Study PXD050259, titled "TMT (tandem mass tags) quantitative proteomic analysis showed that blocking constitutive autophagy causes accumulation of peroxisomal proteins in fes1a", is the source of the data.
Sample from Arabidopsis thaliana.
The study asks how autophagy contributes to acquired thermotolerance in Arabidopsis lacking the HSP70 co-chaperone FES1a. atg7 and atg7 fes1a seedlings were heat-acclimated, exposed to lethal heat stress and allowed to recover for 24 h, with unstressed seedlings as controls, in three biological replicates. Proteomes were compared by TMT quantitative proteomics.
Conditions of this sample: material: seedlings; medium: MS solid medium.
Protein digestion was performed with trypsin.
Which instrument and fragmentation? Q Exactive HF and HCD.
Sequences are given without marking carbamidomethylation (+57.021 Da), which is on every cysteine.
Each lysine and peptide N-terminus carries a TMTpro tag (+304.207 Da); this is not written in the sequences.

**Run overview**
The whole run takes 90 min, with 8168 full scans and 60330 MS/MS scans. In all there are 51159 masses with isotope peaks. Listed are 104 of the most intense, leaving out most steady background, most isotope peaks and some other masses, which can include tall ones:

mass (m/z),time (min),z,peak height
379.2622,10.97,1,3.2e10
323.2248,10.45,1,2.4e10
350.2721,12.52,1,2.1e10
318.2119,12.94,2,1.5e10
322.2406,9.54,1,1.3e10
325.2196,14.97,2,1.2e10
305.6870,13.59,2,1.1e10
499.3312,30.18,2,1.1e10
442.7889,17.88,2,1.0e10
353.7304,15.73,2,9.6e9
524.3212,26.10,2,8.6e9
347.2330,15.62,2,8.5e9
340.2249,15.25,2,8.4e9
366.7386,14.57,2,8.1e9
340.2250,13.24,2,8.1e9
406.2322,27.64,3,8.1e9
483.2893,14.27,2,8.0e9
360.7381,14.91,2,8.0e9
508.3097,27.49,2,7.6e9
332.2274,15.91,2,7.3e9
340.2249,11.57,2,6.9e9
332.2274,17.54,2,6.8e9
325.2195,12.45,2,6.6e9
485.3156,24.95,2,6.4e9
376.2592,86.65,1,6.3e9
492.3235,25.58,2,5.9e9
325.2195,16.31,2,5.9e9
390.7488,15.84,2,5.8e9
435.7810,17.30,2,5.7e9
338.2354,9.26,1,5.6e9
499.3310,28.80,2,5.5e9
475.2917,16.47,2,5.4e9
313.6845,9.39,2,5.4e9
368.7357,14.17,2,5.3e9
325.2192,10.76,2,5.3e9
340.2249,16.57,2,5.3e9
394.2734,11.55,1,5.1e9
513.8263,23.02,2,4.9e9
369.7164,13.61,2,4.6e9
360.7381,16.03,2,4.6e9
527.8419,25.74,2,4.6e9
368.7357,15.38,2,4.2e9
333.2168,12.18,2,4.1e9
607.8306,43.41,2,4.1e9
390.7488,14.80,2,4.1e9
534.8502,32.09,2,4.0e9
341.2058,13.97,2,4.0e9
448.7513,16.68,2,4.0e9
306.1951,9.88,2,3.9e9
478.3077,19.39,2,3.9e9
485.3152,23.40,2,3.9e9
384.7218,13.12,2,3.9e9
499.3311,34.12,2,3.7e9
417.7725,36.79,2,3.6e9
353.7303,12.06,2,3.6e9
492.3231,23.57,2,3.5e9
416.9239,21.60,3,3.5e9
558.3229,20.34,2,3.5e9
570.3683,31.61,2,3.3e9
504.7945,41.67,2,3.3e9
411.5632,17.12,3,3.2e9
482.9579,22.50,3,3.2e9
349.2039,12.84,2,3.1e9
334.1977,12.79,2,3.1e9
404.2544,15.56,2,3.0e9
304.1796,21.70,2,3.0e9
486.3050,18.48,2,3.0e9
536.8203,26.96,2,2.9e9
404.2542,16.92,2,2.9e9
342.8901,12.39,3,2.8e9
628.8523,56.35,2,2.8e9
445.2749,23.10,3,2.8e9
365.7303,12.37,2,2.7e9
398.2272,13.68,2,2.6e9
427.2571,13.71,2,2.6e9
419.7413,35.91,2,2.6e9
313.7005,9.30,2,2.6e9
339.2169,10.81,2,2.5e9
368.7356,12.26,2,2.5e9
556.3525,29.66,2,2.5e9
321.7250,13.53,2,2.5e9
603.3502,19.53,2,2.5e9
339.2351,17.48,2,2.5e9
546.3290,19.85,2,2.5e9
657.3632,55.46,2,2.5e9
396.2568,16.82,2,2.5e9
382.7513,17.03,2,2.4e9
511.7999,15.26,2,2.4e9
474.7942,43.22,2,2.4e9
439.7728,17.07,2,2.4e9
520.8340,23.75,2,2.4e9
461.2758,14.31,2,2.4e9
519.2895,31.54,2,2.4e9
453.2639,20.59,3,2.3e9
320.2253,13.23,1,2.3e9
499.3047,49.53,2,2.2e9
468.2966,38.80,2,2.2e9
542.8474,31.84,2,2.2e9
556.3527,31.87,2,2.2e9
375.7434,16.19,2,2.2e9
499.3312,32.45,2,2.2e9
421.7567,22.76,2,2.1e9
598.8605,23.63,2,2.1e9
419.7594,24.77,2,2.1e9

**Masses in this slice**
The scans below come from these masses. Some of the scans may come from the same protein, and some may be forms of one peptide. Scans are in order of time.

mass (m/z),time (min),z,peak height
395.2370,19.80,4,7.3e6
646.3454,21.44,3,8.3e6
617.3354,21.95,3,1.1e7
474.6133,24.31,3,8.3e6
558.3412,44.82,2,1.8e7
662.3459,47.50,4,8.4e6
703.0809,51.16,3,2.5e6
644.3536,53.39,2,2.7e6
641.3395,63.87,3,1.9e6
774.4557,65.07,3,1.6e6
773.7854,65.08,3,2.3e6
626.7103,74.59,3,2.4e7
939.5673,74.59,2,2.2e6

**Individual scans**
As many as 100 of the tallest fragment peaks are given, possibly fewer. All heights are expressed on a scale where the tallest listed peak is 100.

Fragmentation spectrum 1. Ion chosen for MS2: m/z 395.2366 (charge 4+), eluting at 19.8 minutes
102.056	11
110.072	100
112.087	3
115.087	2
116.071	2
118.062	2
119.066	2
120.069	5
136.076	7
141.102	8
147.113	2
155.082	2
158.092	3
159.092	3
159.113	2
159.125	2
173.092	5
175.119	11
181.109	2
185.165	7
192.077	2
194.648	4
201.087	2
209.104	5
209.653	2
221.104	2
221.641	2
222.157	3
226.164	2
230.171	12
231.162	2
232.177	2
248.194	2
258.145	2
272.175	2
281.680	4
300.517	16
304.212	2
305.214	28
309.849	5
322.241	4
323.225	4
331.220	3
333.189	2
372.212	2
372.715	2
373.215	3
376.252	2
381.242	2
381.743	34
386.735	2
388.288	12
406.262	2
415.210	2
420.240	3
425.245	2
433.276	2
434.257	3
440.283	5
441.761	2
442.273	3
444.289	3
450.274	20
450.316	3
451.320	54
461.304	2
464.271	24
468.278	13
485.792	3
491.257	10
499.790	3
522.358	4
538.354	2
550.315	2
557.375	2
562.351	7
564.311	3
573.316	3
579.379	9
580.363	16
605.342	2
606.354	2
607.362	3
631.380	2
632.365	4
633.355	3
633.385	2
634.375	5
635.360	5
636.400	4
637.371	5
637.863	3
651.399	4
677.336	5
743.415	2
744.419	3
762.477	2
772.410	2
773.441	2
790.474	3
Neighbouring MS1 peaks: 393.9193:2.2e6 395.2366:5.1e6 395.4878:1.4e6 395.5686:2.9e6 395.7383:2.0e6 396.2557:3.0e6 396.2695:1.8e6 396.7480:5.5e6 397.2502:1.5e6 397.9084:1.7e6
Marked peaks:
451.32	y1
226.16	y1++
580.36	y2
651.40	y3
373.22	y7+++
231.16	b1++
331.22	b3++
790.47	b4
464.27	b5++
309.85	b5+++
499.79	b6++
564.31	b7++
562.35	y2-H2O
281.68	y2-H2O++
633.39	y3-H2O
634.38	y3-NH3
557.38	b2-NH3
773.44	b4-NH3
386.74	b4-H2O++
762.48	a4
102.06	imm E
110.07	imm H
112.09	imm R-NH3
305.21	whole tag
Best hit: RISEHAEK - firm
Source protein: Methionine aminopeptidase (AT9943_LOCUS1132, A0A7G2DUE0)

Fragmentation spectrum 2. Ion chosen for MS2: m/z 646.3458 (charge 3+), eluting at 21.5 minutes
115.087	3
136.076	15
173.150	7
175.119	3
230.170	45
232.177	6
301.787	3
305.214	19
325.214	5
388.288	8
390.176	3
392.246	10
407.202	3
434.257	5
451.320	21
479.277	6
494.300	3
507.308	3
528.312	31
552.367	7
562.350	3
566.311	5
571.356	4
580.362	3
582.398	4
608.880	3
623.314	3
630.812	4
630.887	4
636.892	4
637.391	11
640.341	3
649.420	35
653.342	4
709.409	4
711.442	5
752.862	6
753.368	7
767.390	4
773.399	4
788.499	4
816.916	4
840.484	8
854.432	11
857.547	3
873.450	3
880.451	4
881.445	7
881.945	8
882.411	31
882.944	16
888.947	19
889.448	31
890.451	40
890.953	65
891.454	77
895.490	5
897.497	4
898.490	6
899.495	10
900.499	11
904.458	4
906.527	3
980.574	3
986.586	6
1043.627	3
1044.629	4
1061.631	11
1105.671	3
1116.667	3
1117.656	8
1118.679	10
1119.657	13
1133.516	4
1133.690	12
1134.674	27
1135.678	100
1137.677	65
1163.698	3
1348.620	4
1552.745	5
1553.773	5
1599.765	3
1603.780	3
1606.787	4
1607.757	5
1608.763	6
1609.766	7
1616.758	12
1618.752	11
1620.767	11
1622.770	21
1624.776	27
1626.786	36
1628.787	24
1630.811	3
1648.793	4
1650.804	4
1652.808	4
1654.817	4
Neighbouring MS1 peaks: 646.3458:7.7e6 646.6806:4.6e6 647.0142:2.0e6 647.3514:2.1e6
Marked peaks:
451.32	y1
552.37	y2
649.42	y3
325.21	y3++
528.31	y6++
773.40	y11++
392.25	b1
479.28	b2
566.31	b3
653.34	b4
767.39	b5
882.41	b6
788.50	y4-NH3
640.34	precursor-H2O+++
136.08	imm Y
305.21	whole tag
Best hit: SSSSNDYSRPTK - firm
Source protein: Methionine aminopeptidase (AT9943_LOCUS1132, A0A7G2DUE0)

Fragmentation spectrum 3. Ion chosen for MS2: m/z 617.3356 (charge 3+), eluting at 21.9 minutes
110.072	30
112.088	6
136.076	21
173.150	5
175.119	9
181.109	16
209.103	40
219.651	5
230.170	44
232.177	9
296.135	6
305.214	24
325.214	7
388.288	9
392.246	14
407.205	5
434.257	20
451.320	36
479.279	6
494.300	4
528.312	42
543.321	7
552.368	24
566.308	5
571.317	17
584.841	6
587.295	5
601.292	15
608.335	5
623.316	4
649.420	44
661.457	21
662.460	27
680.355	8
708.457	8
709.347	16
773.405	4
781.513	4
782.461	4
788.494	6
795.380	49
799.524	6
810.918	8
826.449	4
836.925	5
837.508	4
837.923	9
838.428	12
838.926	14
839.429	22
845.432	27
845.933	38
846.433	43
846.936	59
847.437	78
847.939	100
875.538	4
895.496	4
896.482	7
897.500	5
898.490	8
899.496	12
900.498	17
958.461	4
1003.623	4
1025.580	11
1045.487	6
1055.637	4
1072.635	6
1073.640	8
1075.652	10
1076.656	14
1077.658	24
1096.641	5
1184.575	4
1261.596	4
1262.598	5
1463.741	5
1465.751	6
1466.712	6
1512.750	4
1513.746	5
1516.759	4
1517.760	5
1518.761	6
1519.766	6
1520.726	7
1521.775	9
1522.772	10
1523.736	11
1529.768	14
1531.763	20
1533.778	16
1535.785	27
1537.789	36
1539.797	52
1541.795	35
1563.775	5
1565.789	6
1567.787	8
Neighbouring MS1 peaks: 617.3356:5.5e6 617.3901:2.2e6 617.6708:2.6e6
Against scan 2, the neutral mass is about 87.03 Da lighter. The peaks in common include that scan's b1, b2, b3, y1, y2, y3, y3++ and y6++. Shifted by that mass: that scan's b5 to 680.36 (b4 here), b6 to 795.38 (b5 here).
Marked peaks:
451.32	y1
552.37	y2
649.42	y3
325.21	y3++
528.31	y6++
392.25	b1
479.28	b2
566.31	b3
680.36	b4
795.38	b5
601.29	b8++
788.49	y4-NH3
112.09	imm R-NH3
136.08	imm Y
305.21	whole tag
Best hit: SSSNDYSRPTK - firm
Source protein: Methionine aminopeptidase (AT9943_LOCUS1132, A0A7G2DUE0)

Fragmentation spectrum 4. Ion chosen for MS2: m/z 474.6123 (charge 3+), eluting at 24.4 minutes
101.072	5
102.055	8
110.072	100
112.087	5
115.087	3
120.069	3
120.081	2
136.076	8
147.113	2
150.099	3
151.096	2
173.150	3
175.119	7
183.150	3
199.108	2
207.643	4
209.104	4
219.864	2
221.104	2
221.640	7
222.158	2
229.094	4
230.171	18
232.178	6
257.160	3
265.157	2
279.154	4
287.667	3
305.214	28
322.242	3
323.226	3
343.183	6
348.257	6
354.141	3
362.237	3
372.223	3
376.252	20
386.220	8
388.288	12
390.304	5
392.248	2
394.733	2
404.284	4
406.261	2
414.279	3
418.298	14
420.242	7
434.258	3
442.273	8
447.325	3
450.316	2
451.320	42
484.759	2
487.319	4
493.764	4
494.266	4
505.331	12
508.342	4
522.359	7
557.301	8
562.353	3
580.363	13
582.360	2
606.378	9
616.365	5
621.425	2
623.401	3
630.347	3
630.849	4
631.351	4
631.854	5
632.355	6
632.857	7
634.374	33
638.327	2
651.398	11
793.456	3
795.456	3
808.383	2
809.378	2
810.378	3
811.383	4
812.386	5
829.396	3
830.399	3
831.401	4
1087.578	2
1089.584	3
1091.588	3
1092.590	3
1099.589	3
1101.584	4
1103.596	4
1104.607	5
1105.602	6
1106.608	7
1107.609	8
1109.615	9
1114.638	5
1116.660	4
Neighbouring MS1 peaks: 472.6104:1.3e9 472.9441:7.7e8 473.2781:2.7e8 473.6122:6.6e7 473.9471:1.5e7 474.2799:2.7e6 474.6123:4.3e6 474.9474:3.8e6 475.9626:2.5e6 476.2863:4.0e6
Against scan 1, this peptide measures about 156.10 Da lighter. Recurring here: scan 1's y1, y2 and y3. Moved by the same mass, divided by the ion's charge: that scan's b4 to 634.37 (b3 here), b5++ to 386.22 (b4++ here).
Marked peaks:
451.32	y1
580.36	y2
651.40	y3
394.73	y4++
418.30	b1
505.33	b2
634.37	b3
386.22	b4++
562.35	y2-H2O
493.76	y6-H2O++
487.32	b2-H2O
616.37	b3-H2O
390.30	a1
606.38	a3
209.10	internal HA
354.14	internal SEH
102.06	imm E
110.07	imm H
305.21	whole tag
494.27	y6-H2O++ 13C
Best hit: ISEHAEK - firm
Source protein: Methionine aminopeptidase (AT9943_LOCUS1132, A0A7G2DUE0)

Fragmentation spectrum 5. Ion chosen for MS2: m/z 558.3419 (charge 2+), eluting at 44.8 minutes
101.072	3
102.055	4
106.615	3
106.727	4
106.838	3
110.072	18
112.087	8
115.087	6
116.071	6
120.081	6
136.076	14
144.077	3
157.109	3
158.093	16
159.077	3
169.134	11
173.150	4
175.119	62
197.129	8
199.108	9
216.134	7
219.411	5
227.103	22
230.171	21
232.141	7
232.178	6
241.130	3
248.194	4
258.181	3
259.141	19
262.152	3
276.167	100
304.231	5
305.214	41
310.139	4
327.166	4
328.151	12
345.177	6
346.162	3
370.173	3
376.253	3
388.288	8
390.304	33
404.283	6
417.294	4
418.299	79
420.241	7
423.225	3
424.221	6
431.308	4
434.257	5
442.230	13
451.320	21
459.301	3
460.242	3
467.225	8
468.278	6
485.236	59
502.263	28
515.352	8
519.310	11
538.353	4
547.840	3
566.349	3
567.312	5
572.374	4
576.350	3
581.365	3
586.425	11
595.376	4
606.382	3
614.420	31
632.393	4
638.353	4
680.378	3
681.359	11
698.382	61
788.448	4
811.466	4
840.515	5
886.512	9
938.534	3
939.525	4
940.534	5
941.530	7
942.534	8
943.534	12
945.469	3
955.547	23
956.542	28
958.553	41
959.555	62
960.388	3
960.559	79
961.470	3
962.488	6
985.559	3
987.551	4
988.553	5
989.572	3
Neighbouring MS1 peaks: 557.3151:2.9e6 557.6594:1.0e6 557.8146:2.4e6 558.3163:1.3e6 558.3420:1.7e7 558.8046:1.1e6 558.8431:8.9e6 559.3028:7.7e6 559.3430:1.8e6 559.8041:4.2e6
Marked peaks:
175.12	y1
276.17	y2
502.26	y4
698.38	y6
418.30	b1
515.35	b2
614.42	b3
840.52	b5
157.11	y1-H2O
158.09	y1-NH3
259.14	y2-NH3
485.24	y4-NH3
680.38	y6-H2O
681.36	y6-NH3
390.30	a1
586.43	a3
169.13	internal PV-CO
197.13	internal PV
199.11	internal PE-CO
227.10	internal PE
310.14	internal PET-H2O
328.15	internal PET
423.23	internal PVPE
102.06	imm E
112.09	imm R-NH3
305.21	whole tag
Best hit: LPVPETR - tentative
Source protein: Protein STRICTOSIDINE SYNTHASE-LIKE 12 (SSL12, P94111), if the peptide is right

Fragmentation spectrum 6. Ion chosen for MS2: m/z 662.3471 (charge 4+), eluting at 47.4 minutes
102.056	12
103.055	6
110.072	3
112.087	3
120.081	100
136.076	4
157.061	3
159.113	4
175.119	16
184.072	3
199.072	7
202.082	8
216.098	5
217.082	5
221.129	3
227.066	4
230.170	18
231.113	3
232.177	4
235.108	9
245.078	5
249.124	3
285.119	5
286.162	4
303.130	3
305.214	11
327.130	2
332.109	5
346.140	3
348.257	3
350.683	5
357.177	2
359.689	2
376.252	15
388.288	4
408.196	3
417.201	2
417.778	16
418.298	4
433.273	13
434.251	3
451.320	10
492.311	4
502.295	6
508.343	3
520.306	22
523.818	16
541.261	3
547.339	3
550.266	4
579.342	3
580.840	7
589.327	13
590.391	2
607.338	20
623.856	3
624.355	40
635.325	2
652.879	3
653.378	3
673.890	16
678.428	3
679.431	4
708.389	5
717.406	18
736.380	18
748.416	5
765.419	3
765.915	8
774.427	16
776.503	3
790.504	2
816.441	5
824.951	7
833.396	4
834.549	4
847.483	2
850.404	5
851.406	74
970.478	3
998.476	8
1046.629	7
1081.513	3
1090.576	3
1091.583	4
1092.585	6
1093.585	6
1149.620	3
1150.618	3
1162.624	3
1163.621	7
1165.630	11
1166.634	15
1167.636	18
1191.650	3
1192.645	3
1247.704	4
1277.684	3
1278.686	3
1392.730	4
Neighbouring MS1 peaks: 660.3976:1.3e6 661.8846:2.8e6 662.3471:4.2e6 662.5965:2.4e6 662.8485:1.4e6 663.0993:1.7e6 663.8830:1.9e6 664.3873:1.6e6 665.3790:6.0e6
Marked peaks:
175.12	y1
834.55	y4
417.78	y4++
1046.63	y6
523.82	y6++
580.84	y7++
1247.70	y8
624.36	y8++
673.89	y9++
717.41	y10++
774.43	y11++
824.95	y12++
376.25	b1
433.27	b2
520.31	b3
607.34	b4
736.38	b5
851.41	b6
998.48	b7
590.39	y2-NH3
765.42	y11-H2O++
765.92	y11-NH3++
816.44	y12-NH3++
502.30	b3-H2O
589.33	b4-H2O
833.40	b6-H2O
1081.51	b8-H2O
348.26	a1
492.31	a3
579.34	a4
708.39	a5
970.48	a7
184.07	internal NS-H2O
199.07	internal SE-H2O
202.08	internal NS
216.10	internal TN
217.08	internal SE
221.13	internal FT-CO
227.07	internal ED-H2O
231.11	internal FT-H2O
245.08	internal ED
249.12	internal FT
285.12	internal TNS-H2O
303.13	internal TNS
327.13	internal NPD
332.11	internal SED
102.06	imm E
112.09	imm R-NH3
120.08	imm F
305.21	whole tag
Best hit: AGSSEDFTNSVSNPDNIKR - firm
Source protein: Protein STRICTOSIDINE SYNTHASE-LIKE 12 (SSL12, P94111)

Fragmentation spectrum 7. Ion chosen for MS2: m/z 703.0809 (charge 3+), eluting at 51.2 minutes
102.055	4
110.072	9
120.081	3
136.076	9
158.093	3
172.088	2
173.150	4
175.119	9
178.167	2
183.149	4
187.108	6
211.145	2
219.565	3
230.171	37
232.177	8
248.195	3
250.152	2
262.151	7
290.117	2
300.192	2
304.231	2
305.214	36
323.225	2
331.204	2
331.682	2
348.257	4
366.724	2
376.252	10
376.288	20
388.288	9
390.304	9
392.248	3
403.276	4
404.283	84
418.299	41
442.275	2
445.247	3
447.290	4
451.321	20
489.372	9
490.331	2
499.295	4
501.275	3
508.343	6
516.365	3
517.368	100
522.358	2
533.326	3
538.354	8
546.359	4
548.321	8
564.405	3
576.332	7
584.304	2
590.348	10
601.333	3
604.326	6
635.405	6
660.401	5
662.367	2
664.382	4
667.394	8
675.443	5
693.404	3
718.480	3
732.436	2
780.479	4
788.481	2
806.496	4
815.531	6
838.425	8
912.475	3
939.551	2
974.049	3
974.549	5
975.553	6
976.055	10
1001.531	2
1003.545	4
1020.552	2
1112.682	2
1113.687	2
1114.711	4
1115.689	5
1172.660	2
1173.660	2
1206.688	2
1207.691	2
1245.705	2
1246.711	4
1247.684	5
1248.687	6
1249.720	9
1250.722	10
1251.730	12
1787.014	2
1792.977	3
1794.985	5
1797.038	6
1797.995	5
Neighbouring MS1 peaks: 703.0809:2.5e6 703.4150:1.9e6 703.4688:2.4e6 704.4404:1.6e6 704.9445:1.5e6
Marked peaks:
451.32	y1
538.35	y2
667.39	y3
780.48	y4
635.41	y6++
376.25	b1
447.29	b2
576.33	b3
838.43	b5
664.38	b7++
348.26	a1
102.06	imm E
120.08	imm F
305.21	whole tag
Best hit: AAEFDGKIESK - good
Source protein: DNA-binding protein S1FA3 (S1FA3, Q93VI0)

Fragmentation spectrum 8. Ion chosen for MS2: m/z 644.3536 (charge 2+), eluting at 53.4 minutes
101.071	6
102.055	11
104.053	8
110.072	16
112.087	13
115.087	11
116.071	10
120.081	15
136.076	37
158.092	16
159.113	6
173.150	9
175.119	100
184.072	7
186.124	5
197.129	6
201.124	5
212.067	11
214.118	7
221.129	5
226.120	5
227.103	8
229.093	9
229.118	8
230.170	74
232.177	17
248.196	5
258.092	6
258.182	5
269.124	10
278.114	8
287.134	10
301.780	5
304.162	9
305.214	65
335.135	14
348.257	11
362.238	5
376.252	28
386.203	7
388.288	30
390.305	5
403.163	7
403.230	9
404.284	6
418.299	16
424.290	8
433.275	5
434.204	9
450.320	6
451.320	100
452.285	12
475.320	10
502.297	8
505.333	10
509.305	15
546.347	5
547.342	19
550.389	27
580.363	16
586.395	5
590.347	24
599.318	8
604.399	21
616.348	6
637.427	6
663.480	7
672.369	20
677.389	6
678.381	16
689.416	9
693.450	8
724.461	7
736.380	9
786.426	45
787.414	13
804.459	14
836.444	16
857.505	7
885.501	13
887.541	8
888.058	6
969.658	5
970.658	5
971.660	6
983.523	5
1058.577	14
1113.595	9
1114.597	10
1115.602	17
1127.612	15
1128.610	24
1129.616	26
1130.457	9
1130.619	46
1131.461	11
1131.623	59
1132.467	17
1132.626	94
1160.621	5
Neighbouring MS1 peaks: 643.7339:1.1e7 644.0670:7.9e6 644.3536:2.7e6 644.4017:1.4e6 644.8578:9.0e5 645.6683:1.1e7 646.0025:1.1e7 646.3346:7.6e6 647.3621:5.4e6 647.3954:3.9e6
Marked peaks:
175.12	y1
304.16	y2
403.23	y3
502.30	y4
616.35	y5
452.29	b1
509.31	b2
672.37	b3
1113.60	b7
158.09	y1-NH3
287.13	y2-NH3
386.20	y3-NH3
599.32	y5-NH3
424.29	a1
335.14	internal GYN
434.20	internal GYNV
102.06	imm E
112.09	imm R-NH3
120.08	imm F
136.08	imm Y
305.21	whole tag
1114.60	b7 13C
Best hit: FGYNVVER - firm
Source protein: Methionine aminopeptidase (AT9943_LOCUS1132, A0A7G2DUE0)

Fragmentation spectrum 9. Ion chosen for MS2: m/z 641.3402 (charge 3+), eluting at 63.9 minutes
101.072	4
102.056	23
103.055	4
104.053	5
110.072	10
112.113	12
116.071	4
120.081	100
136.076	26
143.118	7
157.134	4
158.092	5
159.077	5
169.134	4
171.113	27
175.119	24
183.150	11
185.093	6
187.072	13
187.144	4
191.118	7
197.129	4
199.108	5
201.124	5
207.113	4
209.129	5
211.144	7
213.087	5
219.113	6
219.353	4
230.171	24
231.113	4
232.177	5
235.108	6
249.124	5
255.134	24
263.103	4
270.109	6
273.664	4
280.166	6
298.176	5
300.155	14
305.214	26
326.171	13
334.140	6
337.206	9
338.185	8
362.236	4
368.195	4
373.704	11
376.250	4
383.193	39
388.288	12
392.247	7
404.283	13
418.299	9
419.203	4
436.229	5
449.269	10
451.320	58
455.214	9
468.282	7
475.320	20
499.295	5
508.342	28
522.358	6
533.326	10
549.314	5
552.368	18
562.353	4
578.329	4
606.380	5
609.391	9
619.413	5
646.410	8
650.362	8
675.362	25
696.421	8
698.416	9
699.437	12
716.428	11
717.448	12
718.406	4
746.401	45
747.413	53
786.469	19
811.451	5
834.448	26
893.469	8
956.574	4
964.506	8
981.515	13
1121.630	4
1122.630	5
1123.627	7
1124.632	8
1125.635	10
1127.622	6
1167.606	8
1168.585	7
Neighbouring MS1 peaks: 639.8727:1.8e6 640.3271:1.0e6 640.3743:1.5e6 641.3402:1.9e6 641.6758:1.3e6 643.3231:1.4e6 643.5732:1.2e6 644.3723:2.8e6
Marked peaks:
451.32	y1
508.34	y2
609.39	y3
696.42	y4
811.45	y5
392.25	b1
449.27	b2
675.36	b4
746.40	b5
893.47	b6
964.51	b7
718.41	a5
334.14	internal AFD
102.06	imm E
120.08	imm F
305.21	whole tag
Best hit: SGPEAFAFDSTGK - firm
Source protein: Protein STRICTOSIDINE SYNTHASE-LIKE 12 (SSL12, P94111)

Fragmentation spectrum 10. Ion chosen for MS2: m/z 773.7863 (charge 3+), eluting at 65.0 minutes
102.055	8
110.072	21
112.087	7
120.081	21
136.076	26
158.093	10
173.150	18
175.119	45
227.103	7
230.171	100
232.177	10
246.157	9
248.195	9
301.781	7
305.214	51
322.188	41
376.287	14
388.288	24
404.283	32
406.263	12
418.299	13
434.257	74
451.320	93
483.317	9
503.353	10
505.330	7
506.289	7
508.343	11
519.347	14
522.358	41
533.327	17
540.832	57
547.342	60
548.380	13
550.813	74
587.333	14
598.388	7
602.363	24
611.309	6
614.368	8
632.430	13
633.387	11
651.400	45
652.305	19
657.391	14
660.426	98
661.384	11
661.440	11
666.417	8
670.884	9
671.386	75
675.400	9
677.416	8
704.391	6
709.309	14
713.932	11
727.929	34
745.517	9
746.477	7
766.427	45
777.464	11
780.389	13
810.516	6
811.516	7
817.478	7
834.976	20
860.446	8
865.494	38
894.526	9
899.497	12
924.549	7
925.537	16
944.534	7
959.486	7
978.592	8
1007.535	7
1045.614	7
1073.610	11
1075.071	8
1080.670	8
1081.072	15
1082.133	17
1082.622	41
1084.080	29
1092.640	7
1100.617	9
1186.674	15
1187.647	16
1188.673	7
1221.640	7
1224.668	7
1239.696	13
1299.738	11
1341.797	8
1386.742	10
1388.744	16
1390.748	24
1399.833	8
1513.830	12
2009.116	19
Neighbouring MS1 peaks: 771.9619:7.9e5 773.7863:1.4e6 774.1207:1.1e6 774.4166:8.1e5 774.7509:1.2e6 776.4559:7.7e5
Marked peaks:
451.32	y1
522.36	y2
651.40	y3
766.43	y4
865.49	y5
1239.70	y8
434.26	b1
533.33	b2
483.32	b3++
540.83	b4++
614.37	b5++
671.39	b6++
727.93	b7++
777.46	b8++
834.98	b9++
899.50	b10++
633.39	y3-H2O
406.26	a1
505.33	a2
102.06	imm E
120.08	imm F
305.21	whole tag
Best hit: EVKDFNIVDEAK - firm
Source protein: Probable leucine-rich repeat receptor-like serine/threonine-protein kinase At3g14840 (LRR-RLK, C0LGN2)

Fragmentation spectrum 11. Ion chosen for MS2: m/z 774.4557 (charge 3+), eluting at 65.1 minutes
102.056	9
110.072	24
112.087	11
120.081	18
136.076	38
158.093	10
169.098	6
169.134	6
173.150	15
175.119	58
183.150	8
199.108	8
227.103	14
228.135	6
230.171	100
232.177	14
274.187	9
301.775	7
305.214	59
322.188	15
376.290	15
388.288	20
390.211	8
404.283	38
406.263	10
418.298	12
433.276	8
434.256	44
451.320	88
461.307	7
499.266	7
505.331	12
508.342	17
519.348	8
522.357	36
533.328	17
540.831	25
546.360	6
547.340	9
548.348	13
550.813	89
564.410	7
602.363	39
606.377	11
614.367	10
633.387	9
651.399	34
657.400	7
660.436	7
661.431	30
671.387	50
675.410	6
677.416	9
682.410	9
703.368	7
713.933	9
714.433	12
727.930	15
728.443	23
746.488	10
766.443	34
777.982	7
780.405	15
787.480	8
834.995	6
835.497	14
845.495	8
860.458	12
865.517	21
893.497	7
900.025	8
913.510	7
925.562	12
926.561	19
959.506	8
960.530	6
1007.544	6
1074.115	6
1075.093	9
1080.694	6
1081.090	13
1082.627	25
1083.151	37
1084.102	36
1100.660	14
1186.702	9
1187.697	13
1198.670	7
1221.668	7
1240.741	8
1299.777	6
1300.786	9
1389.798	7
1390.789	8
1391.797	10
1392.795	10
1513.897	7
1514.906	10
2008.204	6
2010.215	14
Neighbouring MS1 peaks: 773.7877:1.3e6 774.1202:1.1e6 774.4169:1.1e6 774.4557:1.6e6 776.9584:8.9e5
Marked peaks:
451.32	y1
522.36	y2
651.40	y3
434.26	b1
533.33	b2
540.83	b4++
614.37	b5++
671.39	b6++
727.93	b7++
633.39	y3-H2O
406.26	a1
505.33	a2
102.06	imm E
120.08	imm F
305.21	whole tag
Best hit: EVKDFNIVDEAK as its M+2 isotope - firm
Source protein: Probable leucine-rich repeat receptor-like serine/threonine-protein kinase At3g14840 (LRR-RLK, C0LGN2)

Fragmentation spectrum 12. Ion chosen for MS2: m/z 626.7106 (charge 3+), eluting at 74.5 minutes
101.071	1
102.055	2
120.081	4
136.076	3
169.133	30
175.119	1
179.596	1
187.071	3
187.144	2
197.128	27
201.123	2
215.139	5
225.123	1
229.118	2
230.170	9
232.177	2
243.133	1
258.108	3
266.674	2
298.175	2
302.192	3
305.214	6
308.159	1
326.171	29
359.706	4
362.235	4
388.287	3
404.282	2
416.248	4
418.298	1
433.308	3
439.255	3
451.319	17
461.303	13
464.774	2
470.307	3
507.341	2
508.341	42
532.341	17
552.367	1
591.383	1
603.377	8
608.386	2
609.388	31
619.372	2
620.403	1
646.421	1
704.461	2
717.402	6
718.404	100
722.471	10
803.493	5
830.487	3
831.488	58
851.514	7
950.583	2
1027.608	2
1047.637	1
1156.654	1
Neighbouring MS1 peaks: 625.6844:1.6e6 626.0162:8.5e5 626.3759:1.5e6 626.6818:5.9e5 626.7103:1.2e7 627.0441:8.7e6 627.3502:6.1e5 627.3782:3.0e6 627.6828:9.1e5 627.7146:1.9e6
Marked peaks:
451.32	y1
508.34	y2
609.39	y3
722.47	y4
851.51	y5
950.58	y6
1047.64	y7
362.24	b1
461.30	b2
532.34	b3
603.38	b4
718.40	b5
831.49	b6
1027.61	b8
1156.65	b9
591.38	y3-H2O
704.46	y4-H2O
433.31	a2
803.49	a6
169.13	internal PV-CO
187.07	internal AD
187.14	internal LT-CO
197.13	internal PV
201.12	internal DL-CO
215.14	internal LT
225.12	internal EL-H2O
229.12	internal DL
243.13	internal EL
258.11	internal AAD
326.17	internal DLP
439.26	internal LPVE
102.06	imm E
305.21	whole tag
Best hit: GVAADLPVELTGK - firm
Source protein: Methionine aminopeptidase (AT9943_LOCUS1132, A0A7G2DUE0)

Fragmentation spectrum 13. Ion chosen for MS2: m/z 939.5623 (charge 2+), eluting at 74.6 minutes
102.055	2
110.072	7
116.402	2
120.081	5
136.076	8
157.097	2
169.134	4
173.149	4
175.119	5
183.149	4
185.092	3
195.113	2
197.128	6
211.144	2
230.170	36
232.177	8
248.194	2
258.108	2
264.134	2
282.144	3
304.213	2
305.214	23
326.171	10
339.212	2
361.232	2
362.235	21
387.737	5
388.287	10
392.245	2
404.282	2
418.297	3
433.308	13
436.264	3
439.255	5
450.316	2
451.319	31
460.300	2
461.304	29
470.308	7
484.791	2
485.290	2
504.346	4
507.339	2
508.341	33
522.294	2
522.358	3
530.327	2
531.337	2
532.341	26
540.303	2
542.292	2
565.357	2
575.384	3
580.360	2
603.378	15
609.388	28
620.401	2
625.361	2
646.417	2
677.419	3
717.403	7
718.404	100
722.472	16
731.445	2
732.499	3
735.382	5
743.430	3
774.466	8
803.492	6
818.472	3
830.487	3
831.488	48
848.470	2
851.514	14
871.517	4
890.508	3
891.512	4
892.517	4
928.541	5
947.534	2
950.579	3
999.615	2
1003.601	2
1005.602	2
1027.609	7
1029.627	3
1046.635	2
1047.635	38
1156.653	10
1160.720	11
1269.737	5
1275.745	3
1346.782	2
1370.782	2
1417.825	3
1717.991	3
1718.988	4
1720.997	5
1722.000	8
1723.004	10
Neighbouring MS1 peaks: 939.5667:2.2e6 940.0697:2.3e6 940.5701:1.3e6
Same neutral mass as scan 12, at another charge and at about the same time. Recurring here: scan 12's b9, y1, y2, y3, y4, y5, y6 and y7.
Marked peaks:
451.32	y1
508.34	y2
609.39	y3
722.47	y4
851.51	y5
950.58	y6
1047.64	y7
1160.72	y8
1275.75	y9
1346.78	y10
1417.83	y11
362.24	b1
461.30	b2
532.34	b3
603.38	b4
718.40	b5
831.49	b6
928.54	b7
1027.61	b8
1156.65	b9
1269.74	b10
1370.78	b11
1029.63	y7-H2O
433.31	a2
504.35	a3
575.38	a4
803.49	a6
999.62	a8
169.13	internal PV-CO
183.15	internal LP-CO
197.13	internal PV
211.14	internal LP
258.11	internal AAD
326.17	internal DLP
439.26	internal LPVE
540.30	internal PVELT
102.06	imm E
305.21	whole tag
Best hit: GVAADLPVELTGK - firm
Source protein: Methionine aminopeptidase (AT9943_LOCUS1132, A0A7G2DUE0)

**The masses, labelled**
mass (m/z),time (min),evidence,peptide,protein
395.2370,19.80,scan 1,RISEHAEK,Methionine aminopeptidase (A0A7G2DUE0)
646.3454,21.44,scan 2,SSSSNDYSRPTK,Methionine aminopeptidase (A0A7G2DUE0)
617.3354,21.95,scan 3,SSSNDYSRPTK,Methionine aminopeptidase (A0A7G2DUE0)
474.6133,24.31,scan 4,ISEHAEK,Methionine aminopeptidase (A0A7G2DUE0)
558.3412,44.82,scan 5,LPVPETR (only a guess),"SSL12, if the peptide is right"
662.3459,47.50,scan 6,AGSSEDFTNSVSNPDNIKR,SSL12
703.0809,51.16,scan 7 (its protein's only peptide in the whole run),AAEFDGKIESK,S1FA3 (rests on one peptide)
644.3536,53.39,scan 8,FGYNVVER,Methionine aminopeptidase (A0A7G2DUE0)
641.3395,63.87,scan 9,SGPEAFAFDSTGK,SSL12
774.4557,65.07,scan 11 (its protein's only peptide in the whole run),EVKDFNIVDEAK as its M+2 isotope,LRR-RLK (rests on one peptide)
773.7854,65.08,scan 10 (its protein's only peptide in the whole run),EVKDFNIVDEAK,LRR-RLK (rests on one peptide)
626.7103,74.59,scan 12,GVAADLPVELTGK,Methionine aminopeptidase (A0A7G2DUE0)
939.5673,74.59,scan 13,GVAADLPVELTGK,Methionine aminopeptidase (A0A7G2DUE0)

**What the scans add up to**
- Scans 1, 2, 3, 4, 8, 12 and 13: 6 peptides of Methionine aminopeptidase (AT9943_LOCUS1132, A0A7G2DUE0). These scans cover residues 271-286, 433-444 and 578-590 of its 618 residues.
- Scans 6 and 9: 2 peptides of Protein STRICTOSIDINE SYNTHASE-LIKE 12 (SSL12, P94111). These scans cover residues 37-49 and 236-254 of its 335 residues. Scan 5 may belong here too.